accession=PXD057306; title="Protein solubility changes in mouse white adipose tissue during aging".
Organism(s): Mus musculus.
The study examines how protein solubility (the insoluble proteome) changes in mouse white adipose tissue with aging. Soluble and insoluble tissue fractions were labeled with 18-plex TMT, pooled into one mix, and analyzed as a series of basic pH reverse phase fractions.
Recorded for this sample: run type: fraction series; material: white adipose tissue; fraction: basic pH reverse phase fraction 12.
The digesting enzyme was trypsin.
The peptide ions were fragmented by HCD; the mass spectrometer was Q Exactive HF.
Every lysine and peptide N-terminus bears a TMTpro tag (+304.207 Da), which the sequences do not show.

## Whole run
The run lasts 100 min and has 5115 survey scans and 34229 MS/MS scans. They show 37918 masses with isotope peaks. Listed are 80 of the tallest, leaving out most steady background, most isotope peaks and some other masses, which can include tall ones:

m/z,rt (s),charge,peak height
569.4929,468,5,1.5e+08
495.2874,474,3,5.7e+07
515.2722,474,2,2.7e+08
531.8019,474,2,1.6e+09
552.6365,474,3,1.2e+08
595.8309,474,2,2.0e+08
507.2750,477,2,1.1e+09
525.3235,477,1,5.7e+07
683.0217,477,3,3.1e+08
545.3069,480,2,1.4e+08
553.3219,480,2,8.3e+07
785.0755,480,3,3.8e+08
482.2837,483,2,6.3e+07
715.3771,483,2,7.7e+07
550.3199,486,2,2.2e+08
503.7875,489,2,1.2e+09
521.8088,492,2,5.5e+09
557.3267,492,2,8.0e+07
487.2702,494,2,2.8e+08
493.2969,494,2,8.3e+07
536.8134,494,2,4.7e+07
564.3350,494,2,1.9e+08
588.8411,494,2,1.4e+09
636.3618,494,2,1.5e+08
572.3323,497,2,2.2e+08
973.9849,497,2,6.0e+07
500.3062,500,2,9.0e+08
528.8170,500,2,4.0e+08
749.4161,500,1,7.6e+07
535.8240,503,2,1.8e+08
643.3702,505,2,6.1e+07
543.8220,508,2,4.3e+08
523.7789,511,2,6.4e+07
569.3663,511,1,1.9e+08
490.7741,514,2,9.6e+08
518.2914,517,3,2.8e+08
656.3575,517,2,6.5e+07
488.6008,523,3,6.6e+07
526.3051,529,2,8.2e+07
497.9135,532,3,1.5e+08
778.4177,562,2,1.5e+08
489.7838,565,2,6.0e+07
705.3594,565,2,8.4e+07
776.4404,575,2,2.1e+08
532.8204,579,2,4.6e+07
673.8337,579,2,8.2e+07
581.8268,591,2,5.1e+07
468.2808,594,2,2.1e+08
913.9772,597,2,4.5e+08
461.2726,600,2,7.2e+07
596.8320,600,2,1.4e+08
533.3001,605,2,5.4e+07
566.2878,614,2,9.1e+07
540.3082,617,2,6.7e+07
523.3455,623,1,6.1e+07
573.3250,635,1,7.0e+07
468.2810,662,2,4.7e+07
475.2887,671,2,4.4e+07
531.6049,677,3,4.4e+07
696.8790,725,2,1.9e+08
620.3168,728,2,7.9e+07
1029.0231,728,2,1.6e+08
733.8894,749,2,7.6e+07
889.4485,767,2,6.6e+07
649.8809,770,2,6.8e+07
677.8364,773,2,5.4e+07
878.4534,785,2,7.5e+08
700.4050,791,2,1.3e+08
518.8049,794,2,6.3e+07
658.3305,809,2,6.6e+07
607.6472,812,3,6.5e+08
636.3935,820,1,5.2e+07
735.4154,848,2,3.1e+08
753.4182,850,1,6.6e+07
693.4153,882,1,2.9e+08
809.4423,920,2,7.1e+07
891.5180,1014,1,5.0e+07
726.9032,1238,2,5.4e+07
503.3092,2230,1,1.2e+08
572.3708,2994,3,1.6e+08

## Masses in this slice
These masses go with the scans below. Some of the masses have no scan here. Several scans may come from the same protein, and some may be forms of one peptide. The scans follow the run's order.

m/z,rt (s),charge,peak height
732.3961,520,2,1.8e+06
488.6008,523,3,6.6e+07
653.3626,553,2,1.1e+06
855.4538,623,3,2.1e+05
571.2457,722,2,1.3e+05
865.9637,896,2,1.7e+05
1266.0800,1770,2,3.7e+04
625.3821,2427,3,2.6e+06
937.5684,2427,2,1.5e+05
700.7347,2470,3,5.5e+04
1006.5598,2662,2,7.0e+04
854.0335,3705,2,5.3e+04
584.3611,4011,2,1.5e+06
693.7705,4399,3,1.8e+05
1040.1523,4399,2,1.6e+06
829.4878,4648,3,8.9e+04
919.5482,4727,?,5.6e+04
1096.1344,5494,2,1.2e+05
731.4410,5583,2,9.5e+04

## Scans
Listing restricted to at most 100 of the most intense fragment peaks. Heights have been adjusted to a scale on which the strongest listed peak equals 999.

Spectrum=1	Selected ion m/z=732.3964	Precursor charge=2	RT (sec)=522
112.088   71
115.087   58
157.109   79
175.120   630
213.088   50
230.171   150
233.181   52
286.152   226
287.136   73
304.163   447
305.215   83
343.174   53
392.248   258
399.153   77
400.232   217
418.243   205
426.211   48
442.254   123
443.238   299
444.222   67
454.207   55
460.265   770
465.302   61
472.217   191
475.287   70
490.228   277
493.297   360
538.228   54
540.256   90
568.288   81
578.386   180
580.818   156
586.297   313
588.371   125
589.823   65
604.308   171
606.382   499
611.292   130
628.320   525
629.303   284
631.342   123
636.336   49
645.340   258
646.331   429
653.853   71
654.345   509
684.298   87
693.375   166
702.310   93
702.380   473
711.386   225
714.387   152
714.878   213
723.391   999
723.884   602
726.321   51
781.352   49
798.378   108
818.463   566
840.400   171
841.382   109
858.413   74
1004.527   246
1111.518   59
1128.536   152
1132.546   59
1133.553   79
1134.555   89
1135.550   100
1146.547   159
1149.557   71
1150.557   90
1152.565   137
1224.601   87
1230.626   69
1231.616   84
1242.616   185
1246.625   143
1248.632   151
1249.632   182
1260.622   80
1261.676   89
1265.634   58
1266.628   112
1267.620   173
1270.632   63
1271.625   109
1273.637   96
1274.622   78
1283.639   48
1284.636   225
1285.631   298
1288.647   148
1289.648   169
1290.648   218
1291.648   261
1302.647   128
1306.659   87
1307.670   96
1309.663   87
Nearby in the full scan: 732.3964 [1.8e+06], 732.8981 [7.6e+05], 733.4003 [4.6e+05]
Interpreted peaks: 175.120 = y(1); 304.163 = y(2); 460.265 = y(3); 646.331 = y(5); 858.413 = y(7); 392.248 = b(1); 493.297 = b(2); 606.382 = b(3); 818.463 = b(5); 1004.527 = b(7); 580.818 = b(8)++; 645.340 = b(9)++; 157.109 = y(1)-H2O; 286.152 = y(2)-H2O; 287.136 = y(2)-NH3; 442.254 = y(3)-H2O; 443.238 = y(3)-NH3; 628.320 = y(5)-H2O; 629.303 = y(5)-NH3; 840.400 = y(7)-H2O; 841.382 = y(7)-NH3; 475.287 = b(2)-H2O; 588.371 = b(3)-H2O; 636.336 = b(9)-H2O++; 465.302 = a(2); 578.386 = a(3); 723.391 = parent-H2O++; 723.884 = parent-NH3++; 213.088 = int(PD); 343.174 = int(ADR); 399.153 = int(PDAD); 472.217 = int(ADRE); 684.298 = int(PDADRE); 112.088 = immonium R-NH3; 305.215 = tag ion
Call: STLPDADRER
Confidence in the match: near certain
Source protein: Alpha-actinin-4 (Actn4, P57780)

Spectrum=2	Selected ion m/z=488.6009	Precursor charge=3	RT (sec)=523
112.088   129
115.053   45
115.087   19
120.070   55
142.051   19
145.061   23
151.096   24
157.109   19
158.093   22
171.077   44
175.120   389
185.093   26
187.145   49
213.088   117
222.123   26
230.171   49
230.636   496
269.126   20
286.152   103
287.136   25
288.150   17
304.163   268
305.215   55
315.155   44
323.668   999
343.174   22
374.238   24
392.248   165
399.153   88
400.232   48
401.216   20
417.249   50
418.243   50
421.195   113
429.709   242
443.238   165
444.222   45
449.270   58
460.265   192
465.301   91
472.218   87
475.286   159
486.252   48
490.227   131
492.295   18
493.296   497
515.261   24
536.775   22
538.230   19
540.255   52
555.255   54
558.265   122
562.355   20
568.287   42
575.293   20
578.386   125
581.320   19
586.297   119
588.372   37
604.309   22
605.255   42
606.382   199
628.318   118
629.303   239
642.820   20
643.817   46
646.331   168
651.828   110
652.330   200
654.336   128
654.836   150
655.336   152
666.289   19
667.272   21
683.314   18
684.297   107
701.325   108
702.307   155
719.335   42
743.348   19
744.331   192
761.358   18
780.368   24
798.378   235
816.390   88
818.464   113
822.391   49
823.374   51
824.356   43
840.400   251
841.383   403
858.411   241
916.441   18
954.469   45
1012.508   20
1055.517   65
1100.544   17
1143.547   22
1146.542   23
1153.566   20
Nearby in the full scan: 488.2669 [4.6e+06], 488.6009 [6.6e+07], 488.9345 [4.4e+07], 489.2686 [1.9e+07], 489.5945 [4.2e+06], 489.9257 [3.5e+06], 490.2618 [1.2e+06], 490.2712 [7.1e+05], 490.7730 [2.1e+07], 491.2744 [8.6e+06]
Same neutral mass as scan 1, at another charge and at about the same time. Recurring here: that scan's b(2), b(3), b(5), y(1), y(2), y(3), y(5) and y(7).
Interpreted peaks: 175.120 = y(1); 304.163 = y(2); 460.265 = y(3); 230.636 = y(3)++; 575.293 = y(4); 288.150 = y(4)++; 646.331 = y(5); 323.668 = y(5)++; 761.358 = y(6); 858.411 = y(7); 429.709 = y(7)++; 486.252 = y(8)++; 536.775 = y(9)++; 392.248 = b(1); 493.296 = b(2); 606.382 = b(3); 818.464 = b(5); 157.109 = y(1)-H2O; 158.093 = y(1)-NH3; 286.152 = y(2)-H2O; 287.136 = y(2)-NH3; 443.238 = y(3)-NH3; 222.123 = y(3)-NH3++; 558.265 = y(4)-NH3; 628.318 = y(5)-H2O; 629.303 = y(5)-NH3; 315.155 = y(5)-NH3++; 743.348 = y(6)-H2O; 744.331 = y(6)-NH3; 840.400 = y(7)-H2O; 841.383 = y(7)-NH3; 421.195 = y(7)-NH3++; 954.469 = y(8)-NH3; 1055.517 = y(9)-NH3; 475.286 = b(2)-H2O; 588.372 = b(3)-H2O; 465.301 = a(2); 578.386 = a(3); 185.093 = int(PD-CO); 213.088 = int(PD); 343.174 = int(ADR); 399.153 = int(PDAD); 472.218 = int(ADRE); 555.255 = int(PDADR); 684.297 = int(PDADRE); 112.088 = immonium R-NH3; 305.215 = tag ion
Call: STLPDADRER
Confidence in the match: near certain
Source protein: Alpha-actinin-4 (Actn4, P57780)

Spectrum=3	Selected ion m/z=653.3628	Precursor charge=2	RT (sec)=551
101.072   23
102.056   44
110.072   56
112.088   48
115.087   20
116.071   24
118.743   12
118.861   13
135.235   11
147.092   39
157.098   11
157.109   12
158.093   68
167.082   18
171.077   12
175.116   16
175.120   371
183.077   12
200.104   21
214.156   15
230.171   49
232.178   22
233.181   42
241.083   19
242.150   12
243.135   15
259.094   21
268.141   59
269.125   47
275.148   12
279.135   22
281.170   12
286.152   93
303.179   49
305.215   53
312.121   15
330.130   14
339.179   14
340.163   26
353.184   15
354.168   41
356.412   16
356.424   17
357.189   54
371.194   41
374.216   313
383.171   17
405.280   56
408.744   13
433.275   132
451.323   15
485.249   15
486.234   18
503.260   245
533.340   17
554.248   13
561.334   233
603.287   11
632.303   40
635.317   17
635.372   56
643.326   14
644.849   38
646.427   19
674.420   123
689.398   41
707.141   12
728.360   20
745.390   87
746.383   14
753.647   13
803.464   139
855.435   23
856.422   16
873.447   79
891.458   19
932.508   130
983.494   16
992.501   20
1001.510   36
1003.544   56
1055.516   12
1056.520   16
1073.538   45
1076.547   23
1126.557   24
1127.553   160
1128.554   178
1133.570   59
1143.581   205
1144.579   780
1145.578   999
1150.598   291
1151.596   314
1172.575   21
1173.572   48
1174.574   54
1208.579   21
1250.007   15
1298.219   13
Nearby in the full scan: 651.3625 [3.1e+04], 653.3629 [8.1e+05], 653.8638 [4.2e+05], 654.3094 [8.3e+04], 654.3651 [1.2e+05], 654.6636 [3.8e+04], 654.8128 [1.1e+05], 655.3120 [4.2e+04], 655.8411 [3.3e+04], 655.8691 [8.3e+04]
Interpreted peaks: 175.120 = y(1); 303.179 = y(2); 374.216 = y(3); 503.260 = y(4); 632.303 = y(5); 745.390 = y(6); 873.447 = y(7); 433.275 = b(1); 561.334 = b(2); 674.420 = b(3); 803.464 = b(4); 932.508 = b(5); 1003.544 = b(6); 157.109 = y(1)-H2O; 158.093 = y(1)-NH3; 286.152 = y(2)-NH3; 357.189 = y(3)-NH3; 485.249 = y(4)-H2O; 486.234 = y(4)-NH3; 728.360 = y(6)-NH3; 855.435 = y(7)-H2O; 856.422 = y(7)-NH3; 405.280 = a(1); 533.340 = a(2); 646.427 = a(3); 644.849 = parent-NH3++; 312.121 = int(EEA-H2O); 330.130 = int(EEA); 353.184 = int(QLE-H2O); 371.194 = int(QLE); 101.072 = immonium Q; 102.056 = immonium E; 112.088 = immonium R-NH3; 305.215 = tag ion
Call: QQLEEAQR
Confidence in the match: near certain
Source protein: Collagen alpha-3(VI) chain (Col6a3, E9PWQ3)

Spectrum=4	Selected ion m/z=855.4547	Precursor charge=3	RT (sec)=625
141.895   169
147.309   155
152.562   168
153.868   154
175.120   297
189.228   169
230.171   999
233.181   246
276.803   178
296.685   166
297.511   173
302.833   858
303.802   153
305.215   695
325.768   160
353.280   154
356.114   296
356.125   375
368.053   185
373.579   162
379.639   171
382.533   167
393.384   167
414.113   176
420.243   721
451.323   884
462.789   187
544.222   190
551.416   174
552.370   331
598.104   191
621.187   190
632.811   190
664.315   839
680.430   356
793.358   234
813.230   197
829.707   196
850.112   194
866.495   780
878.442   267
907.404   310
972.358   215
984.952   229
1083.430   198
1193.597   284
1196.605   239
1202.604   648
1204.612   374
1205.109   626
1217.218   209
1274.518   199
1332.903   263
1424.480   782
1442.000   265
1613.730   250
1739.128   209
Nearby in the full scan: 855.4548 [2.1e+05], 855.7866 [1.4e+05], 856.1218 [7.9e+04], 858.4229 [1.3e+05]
Interpreted peaks: 451.323 = y(1); 552.370 = y(2); 680.430 = y(3); 866.495 = y(5); 420.243 = b(1); 664.315 = b(3); 793.358 = b(4); 907.404 = b(5); 878.442 = b(11)++; 305.215 = tag ion
Call: DEDENSTGNKGEQTK
Confidence in the match: near certain
Source protein: SWI/SNF complex subunit SMARCC2 (Smarcc2, Q6PDG5)

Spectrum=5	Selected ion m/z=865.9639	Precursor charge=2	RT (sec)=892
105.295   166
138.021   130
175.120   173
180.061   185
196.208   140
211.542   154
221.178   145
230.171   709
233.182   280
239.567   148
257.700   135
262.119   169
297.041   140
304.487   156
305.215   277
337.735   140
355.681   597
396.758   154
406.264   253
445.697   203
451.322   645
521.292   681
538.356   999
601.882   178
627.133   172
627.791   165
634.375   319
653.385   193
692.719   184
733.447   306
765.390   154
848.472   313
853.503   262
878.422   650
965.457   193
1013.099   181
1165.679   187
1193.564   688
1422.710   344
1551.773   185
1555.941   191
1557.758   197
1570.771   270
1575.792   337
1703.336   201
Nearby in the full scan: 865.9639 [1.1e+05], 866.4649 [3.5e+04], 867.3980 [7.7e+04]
Interpreted peaks: 451.322 = y(1); 538.356 = y(2); 653.385 = y(3); 853.503 = y(5); 406.264 = b(1); 878.422 = b(5); 965.457 = b(6); 1193.564 = b(8); 305.215 = tag ion
Call: TNQDDSLDSK
Confidence in the match: near certain
Source protein: Protein sel-1 homolog 1 (Sel1l, Q9Z2G6)

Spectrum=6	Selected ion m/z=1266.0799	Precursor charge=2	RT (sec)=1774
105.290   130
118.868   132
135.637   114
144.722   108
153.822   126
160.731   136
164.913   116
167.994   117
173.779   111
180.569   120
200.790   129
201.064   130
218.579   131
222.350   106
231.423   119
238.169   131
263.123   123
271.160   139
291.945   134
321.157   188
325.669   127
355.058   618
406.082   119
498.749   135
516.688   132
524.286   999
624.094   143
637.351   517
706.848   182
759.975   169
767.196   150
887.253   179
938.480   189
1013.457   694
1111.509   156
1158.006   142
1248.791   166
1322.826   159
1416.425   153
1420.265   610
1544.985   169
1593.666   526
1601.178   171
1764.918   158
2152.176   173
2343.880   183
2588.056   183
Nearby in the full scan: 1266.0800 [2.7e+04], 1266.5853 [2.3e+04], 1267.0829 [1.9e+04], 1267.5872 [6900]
Interpreted peaks: 524.286 = y(4); 1013.457 = y(9); 1593.666 = y(15); 637.351 = b(4); 938.480 = b(7); 321.157 = y(2)-NH3
Call: SSASVSDSSGFSDSESADSVYR
Confidence in the match: toss-up
Source protein: Regulator of cell cycle RGCC (Rgcc, Q9DBX1), if the peptide is right

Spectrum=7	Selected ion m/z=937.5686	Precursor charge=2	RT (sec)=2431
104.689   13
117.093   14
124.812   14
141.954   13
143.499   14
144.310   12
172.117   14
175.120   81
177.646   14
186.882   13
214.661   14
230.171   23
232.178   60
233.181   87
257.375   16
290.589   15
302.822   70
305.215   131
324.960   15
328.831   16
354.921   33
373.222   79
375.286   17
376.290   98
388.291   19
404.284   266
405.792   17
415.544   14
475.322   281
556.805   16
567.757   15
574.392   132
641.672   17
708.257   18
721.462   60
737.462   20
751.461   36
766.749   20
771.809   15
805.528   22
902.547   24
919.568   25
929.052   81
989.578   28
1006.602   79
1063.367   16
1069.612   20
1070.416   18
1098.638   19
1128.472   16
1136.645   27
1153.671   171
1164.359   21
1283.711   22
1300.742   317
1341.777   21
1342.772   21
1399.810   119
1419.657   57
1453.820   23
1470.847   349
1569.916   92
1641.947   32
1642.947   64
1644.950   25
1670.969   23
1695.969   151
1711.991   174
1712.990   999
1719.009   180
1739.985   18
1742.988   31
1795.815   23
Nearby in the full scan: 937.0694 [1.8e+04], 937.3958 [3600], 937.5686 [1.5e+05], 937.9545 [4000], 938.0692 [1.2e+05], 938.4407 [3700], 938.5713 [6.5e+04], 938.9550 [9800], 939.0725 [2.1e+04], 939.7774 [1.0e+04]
Interpreted peaks: 175.120 = y(1); 373.222 = y(3); 805.528 = y(4); 919.568 = y(5); 1006.602 = y(6); 1153.671 = y(7); 1300.742 = y(8); 1399.810 = y(9); 1470.847 = y(10); 404.284 = b(1); 475.322 = b(2); 574.392 = b(3); 721.462 = b(4); 1069.612 = b(7); 751.461 = b(8)++; 902.547 = y(5)-NH3; 989.578 = y(6)-NH3; 1136.645 = y(7)-NH3; 1283.711 = y(8)-NH3; 1453.820 = y(10)-NH3; 376.290 = a(1); 929.052 = parent-NH3++; 305.215 = tag ion
Call: VAVFFSNKPTR
Confidence in the match: near certain
Source protein: Collagen alpha-3(VI) chain (Col6a3, E9PWQ3)

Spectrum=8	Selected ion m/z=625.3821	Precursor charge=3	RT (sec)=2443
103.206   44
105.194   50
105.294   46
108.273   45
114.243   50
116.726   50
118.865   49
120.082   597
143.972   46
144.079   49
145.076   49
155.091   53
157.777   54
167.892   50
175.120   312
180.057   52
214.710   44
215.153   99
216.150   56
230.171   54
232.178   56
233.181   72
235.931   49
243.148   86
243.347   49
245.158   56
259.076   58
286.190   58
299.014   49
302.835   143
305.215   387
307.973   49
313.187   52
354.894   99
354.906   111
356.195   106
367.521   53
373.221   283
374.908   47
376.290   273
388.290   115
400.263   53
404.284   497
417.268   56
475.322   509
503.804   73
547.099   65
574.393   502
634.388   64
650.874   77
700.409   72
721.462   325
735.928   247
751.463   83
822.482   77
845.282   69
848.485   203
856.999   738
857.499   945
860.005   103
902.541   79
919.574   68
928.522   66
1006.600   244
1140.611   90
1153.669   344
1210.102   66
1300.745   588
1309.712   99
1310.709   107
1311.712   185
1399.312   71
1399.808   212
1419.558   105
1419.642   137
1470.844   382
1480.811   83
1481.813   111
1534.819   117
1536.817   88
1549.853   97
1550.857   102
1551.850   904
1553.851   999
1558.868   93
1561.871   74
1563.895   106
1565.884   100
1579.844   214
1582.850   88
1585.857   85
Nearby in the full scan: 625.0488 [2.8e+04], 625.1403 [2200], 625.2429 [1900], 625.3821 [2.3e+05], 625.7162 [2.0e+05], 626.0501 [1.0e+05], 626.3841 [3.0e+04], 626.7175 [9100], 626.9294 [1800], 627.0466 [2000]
Same neutral mass as scan 7, in a different charge state and at about the same time. Shared peaks include scan 7's y(1), y(3), y(5), y(6), y(7), y(8), y(9) and y(10).
Interpreted peaks: 175.120 = y(1); 373.221 = y(3); 919.574 = y(5); 1006.600 = y(6); 503.804 = y(6)++; 1153.669 = y(7); 1300.745 = y(8); 650.874 = y(8)++; 1399.808 = y(9); 700.409 = y(9)++; 1470.844 = y(10); 735.928 = y(10)++; 404.284 = b(1); 475.322 = b(2); 574.393 = b(3); 721.462 = b(4); 751.463 = b(8)++; 356.195 = y(3)-NH3; 902.541 = y(5)-NH3; 376.290 = a(1); 634.388 = int(SNK); 120.082 = immonium F; 305.215 = tag ion
Call: VAVFFSNKPTR
Confidence in the match: near certain
Source protein: Collagen alpha-3(VI) chain (Col6a3, E9PWQ3)

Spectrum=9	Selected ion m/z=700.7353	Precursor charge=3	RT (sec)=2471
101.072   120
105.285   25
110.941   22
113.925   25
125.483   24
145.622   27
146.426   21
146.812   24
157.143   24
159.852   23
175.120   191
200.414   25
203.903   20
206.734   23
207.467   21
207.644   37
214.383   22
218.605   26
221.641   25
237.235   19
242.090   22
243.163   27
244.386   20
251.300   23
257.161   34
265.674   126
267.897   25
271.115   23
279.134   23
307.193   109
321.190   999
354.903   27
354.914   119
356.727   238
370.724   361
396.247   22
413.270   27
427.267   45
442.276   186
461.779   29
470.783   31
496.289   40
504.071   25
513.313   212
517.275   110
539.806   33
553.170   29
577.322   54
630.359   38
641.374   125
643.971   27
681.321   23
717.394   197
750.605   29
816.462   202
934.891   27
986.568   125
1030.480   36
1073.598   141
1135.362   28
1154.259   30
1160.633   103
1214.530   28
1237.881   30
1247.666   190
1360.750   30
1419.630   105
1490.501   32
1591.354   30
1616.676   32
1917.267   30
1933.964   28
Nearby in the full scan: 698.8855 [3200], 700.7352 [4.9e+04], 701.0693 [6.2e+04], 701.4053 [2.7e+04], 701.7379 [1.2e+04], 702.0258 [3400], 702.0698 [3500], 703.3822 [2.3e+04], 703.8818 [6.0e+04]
Interpreted peaks: 175.120 = y(1); 517.275 = y(5); 630.359 = y(6); 717.394 = y(7); 816.462 = y(8); 986.568 = y(10); 1073.598 = y(11); 1160.633 = y(12); 1247.666 = y(13); 1360.750 = y(14); 442.276 = b(1); 221.641 = b(1)++; 513.313 = b(2); 257.161 = b(2)++; 641.374 = b(3); 321.190 = b(3)++; 370.724 = b(4)++; 427.267 = b(5)++; 470.783 = b(6)++; 461.779 = b(6)-H2O++; 577.322 = b(9)-H2O++; 101.072 = immonium Q
Call: HAQVISSSGIVSLGIGDR
Confidence in the match: near certain
Source protein: Collagen alpha-3(VI) chain (Col6a3, E9PWQ3)

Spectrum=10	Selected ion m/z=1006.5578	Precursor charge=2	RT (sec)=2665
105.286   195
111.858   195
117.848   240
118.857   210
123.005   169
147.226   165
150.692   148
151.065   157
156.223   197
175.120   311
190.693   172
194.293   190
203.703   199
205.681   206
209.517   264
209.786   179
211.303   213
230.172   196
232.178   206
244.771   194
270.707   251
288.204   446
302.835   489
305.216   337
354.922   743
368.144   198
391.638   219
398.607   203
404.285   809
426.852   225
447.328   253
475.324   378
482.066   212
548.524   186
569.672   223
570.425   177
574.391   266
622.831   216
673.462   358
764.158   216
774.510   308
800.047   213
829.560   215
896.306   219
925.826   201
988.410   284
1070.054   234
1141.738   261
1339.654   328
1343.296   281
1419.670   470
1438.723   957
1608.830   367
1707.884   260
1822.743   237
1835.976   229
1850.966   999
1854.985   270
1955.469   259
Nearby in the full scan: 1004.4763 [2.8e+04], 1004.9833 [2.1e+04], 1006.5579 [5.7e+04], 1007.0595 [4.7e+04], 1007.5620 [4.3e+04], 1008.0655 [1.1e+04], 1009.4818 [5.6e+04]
Interpreted peaks: 175.120 = y(1); 288.204 = y(2); 1339.654 = y(11); 1438.723 = y(12); 1608.830 = y(14); 404.285 = b(1); 475.324 = b(2); 574.391 = b(3); 673.462 = b(4); 774.510 = b(5); 1707.884 = b(13)-NH3; 447.328 = a(2); 305.216 = tag ion
Call: VAVVTYNNEVTTEIR
Confidence in the match: near certain
Source protein: Collagen alpha-3(VI) chain (Col6a3, E9PWQ3)

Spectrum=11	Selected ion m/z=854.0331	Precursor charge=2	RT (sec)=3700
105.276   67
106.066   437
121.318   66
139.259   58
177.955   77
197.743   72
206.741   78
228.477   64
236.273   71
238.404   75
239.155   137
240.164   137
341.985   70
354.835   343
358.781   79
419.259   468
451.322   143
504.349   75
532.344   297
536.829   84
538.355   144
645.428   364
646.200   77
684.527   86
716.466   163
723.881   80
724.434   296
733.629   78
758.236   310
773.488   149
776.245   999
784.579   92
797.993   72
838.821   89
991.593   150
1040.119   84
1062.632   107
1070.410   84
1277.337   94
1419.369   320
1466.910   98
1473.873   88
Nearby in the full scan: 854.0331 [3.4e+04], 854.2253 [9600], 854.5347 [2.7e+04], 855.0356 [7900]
Interpreted peaks: 451.322 = y(1); 538.355 = y(2); 724.434 = y(3); 991.593 = y(6); 1062.632 = y(7); 419.259 = b(1); 532.344 = b(2); 645.428 = b(3); 716.466 = b(4); 773.488 = b(5); 504.349 = a(2)
Call: NLLAGPIWSK
Confidence in the match: near certain
Source protein: tRNA endonuclease ANKZF1 (Ankzf1, Q80UU1)

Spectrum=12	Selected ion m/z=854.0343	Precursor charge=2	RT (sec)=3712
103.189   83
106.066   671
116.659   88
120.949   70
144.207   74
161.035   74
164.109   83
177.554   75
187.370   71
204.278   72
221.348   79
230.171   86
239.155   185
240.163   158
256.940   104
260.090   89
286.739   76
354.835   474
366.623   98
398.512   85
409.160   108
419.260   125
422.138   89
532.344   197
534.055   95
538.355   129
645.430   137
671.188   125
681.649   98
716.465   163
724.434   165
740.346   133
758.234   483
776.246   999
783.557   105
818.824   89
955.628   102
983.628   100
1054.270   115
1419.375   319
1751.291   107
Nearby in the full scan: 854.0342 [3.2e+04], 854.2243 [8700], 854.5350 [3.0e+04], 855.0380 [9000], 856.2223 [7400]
The same precursor as scan 11 and at about the same time. The peaks in common include scan 11's b(1), b(2), b(3), b(4), y(2) and y(3).
Interpreted peaks: 538.355 = y(2); 724.434 = y(3); 419.260 = b(1); 532.344 = b(2); 645.430 = b(3); 716.465 = b(4); 983.628 = b(7); 955.628 = a(7)
Call: NLLAGPIWSK
Confidence in the match: very likely
Source protein: tRNA endonuclease ANKZF1 (Ankzf1, Q80UU1)

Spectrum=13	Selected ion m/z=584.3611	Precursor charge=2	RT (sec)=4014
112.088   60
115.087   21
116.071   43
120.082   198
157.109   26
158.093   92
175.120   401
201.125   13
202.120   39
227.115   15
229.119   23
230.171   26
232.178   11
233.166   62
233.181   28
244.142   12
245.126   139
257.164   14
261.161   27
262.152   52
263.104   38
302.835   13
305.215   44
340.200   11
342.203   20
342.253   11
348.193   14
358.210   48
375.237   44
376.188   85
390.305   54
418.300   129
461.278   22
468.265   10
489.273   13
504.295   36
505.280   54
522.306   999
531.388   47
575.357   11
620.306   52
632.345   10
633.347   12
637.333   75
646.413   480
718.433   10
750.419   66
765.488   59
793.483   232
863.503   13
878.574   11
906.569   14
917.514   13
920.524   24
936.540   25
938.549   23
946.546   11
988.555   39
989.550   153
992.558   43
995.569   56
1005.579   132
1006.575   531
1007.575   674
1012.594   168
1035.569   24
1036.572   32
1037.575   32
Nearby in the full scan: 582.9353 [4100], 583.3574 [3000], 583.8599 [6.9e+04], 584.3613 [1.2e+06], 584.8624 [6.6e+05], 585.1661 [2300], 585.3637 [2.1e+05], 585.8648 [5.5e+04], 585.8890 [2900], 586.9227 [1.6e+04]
Interpreted peaks: 175.120 = y(1); 262.152 = y(2); 375.237 = y(3); 522.306 = y(4); 637.333 = y(5); 750.419 = y(6); 418.300 = b(1); 531.388 = b(2); 646.413 = b(3); 793.483 = b(4); 906.569 = b(5); 157.109 = y(1)-H2O; 158.093 = y(1)-NH3; 244.142 = y(2)-H2O; 245.126 = y(2)-NH3; 358.210 = y(3)-NH3; 504.295 = y(4)-H2O; 505.280 = y(4)-NH3; 620.306 = y(5)-NH3; 390.305 = a(1); 765.488 = a(4); 878.574 = a(5); 575.357 = parent-H2O++; 201.125 = int(LS); 229.119 = int(LD); 233.166 = int(FL-CO); 261.161 = int(FL); 263.104 = int(DF); 348.193 = int(FLS); 376.188 = int(LDF); 489.273 = int(LDFL); 112.088 = immonium R-NH3; 120.082 = immonium F; 305.215 = tag ion
Call: LLDFLSR
Confidence in the match: near certain
Source protein: Collagen alpha-3(VI) chain (Col6a3, E9PWQ3) (or a close relative)

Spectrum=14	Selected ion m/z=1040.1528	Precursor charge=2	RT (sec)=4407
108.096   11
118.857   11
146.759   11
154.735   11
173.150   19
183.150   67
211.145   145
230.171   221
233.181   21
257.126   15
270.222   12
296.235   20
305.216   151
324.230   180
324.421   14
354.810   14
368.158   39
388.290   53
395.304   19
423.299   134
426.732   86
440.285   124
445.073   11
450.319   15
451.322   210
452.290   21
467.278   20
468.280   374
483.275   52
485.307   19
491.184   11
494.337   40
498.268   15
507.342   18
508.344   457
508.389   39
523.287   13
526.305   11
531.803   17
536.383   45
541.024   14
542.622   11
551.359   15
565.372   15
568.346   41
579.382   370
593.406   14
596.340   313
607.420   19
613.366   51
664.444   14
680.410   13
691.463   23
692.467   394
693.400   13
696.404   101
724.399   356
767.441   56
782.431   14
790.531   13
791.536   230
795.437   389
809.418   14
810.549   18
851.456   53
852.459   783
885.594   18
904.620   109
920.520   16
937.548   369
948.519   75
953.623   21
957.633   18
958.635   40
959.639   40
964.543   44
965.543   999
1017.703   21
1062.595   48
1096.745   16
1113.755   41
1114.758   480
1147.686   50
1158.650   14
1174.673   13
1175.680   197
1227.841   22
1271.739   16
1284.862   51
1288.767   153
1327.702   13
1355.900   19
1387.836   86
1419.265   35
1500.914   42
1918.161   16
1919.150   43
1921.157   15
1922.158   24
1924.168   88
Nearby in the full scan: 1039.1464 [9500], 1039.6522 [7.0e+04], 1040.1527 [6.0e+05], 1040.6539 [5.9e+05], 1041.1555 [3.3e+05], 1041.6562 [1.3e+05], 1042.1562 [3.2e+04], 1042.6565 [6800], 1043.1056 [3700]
Interpreted peaks: 451.322 = y(1); 508.344 = y(2); 579.382 = y(3); 692.467 = y(4); 791.536 = y(5); 904.620 = y(6); 1017.703 = y(7); 1114.758 = y(8); 1227.841 = y(9); 1284.862 = y(10); 1355.900 = y(11); 468.280 = b(1); 596.340 = b(2); 724.399 = b(3); 795.437 = b(4); 852.459 = b(5); 965.543 = b(6); 1062.595 = b(7); 1175.680 = b(8); 1288.767 = b(9); 1387.836 = b(10); 1500.914 = b(11); 948.519 = b(6)-NH3; 1158.650 = b(8)-NH3; 1271.739 = b(9)-NH3; 440.285 = a(1); 568.346 = a(2); 696.404 = a(3); 767.441 = a(4); 937.548 = a(6); 1147.686 = a(8); 183.150 = int(LP-CO); 211.145 = int(LP); 257.126 = int(QQ); 324.230 = int(LPL); 423.299 = int(PLIV); 536.383 = int(PLIVL); 607.420 = int(PLIVLA); 305.216 = tag ion
Call: YQQAGLPLIVLAGK
Confidence in the match: near certain
Source protein: Cytoplasmic aconitate hydratase (Aco1, P28271)

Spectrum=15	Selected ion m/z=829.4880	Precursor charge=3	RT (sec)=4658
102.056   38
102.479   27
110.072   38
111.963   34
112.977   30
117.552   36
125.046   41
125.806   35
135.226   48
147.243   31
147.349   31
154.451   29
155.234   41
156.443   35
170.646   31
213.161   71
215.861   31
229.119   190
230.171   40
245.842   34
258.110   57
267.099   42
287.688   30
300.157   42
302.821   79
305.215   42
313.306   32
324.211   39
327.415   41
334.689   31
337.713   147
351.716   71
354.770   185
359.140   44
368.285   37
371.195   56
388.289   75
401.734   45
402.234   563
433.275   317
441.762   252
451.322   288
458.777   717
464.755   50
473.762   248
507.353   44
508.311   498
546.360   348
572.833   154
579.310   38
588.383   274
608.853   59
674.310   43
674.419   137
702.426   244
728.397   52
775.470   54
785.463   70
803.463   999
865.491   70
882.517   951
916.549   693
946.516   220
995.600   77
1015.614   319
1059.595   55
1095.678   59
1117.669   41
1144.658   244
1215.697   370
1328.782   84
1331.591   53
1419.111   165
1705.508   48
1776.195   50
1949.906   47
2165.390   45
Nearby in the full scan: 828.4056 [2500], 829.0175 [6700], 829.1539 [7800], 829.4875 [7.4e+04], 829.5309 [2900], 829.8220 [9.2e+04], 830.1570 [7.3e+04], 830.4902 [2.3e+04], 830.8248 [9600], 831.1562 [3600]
Interpreted peaks: 451.322 = y(1); 588.383 = y(2); 702.426 = y(3); 351.716 = y(3)++; 946.516 = y(5); 473.762 = y(5)++; 1059.595 = y(6); 433.275 = b(1); 546.360 = b(2); 674.419 = b(3); 803.463 = b(4); 916.549 = b(5); 1015.614 = b(6); 1144.658 = b(7); 1215.697 = b(8); 1328.782 = b(9); 785.463 = y(4)-CH4SO; 882.517 = y(5)-CH4SO; 441.762 = y(5)-CH4SO++; 995.600 = y(6)-CH4SO; 775.470 = a(4); 213.161 = int(LV); 229.119 = int(VE); 258.110 = int(QE); 300.157 = int(VEA); 359.140 = int(PM[Oxidation]N); 371.195 = int(IQE); 102.056 = immonium E; 110.072 = immonium H; 305.215 = tag ion
Call: QIQELVEAIVLPM[Oxidation]NHK
Confidence in the match: near certain
Source protein: 26S proteasome regulatory subunit 6A (Psmc3, O88685)

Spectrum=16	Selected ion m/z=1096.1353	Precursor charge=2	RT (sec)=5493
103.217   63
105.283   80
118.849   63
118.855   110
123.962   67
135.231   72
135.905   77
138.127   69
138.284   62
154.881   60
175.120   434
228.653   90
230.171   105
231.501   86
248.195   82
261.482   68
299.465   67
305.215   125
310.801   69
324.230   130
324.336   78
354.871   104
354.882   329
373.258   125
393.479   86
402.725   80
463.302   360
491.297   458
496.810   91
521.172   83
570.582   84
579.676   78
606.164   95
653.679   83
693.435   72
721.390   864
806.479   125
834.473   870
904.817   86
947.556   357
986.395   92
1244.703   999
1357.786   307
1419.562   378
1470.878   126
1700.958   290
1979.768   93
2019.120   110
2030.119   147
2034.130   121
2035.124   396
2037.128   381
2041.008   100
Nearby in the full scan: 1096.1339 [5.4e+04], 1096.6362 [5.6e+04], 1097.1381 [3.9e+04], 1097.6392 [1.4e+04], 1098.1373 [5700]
Interpreted peaks: 175.120 = y(1); 373.258 = y(3); 1244.703 = y(10); 1357.786 = y(11); 1470.878 = y(12); 1700.958 = y(14); 491.297 = b(1); 721.390 = b(3); 834.473 = b(4); 947.556 = b(5); 463.302 = a(1); 806.479 = a(4); 324.230 = int(LLP); 305.215 = tag ion
Call: WTELLPLIQQYEVVR
Confidence in the match: very likely
Source protein: Ribonuclease inhibitor (Rnh1, Q91VI7)

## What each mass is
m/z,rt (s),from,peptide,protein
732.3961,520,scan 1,STLPDADRER,Actn4
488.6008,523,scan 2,STLPDADRER,Actn4
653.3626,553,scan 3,QQLEEAQR,Col6a3
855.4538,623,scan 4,DEDENSTGNKGEQTK,Smarcc2
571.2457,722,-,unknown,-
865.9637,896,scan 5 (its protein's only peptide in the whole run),TNQDDSLDSK,Sel1l (rests on one peptide)
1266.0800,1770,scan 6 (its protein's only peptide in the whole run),SSASVSDSSGFSDSESADSVYR (uncertain),"Rgcc, if the peptide is right (rests on one peptide)"
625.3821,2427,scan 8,VAVFFSNKPTR,Col6a3
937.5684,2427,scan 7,VAVFFSNKPTR,Col6a3
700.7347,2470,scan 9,HAQVISSSGIVSLGIGDR,Col6a3
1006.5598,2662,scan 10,VAVVTYNNEVTTEIR,Col6a3
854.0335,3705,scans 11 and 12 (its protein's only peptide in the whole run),NLLAGPIWSK,Ankzf1 (rests on one peptide)
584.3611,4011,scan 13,LLDFLSR,Col6a3 (or a close relative)
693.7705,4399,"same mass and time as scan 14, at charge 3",YQQAGLPLIVLAGK,Aco1
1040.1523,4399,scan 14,YQQAGLPLIVLAGK,Aco1
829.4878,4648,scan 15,QIQELVEAIVLPM[Oxidation]NHK,Psmc3
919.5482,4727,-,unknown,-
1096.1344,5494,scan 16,WTELLPLIQQYEVVR,Rnh1
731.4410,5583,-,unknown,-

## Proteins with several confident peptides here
- Scans 3, 7, 8, 9, 10 and 13: 5 peptides of Collagen alpha-3(VI) chain (Col6a3, E9PWQ3). These scans cover residues 1556-1573, 2442-2456, 2508-2518, 2695-2701 and 2747-2754 of its 3284 residues. 1 of the peptides could also come from a close relative.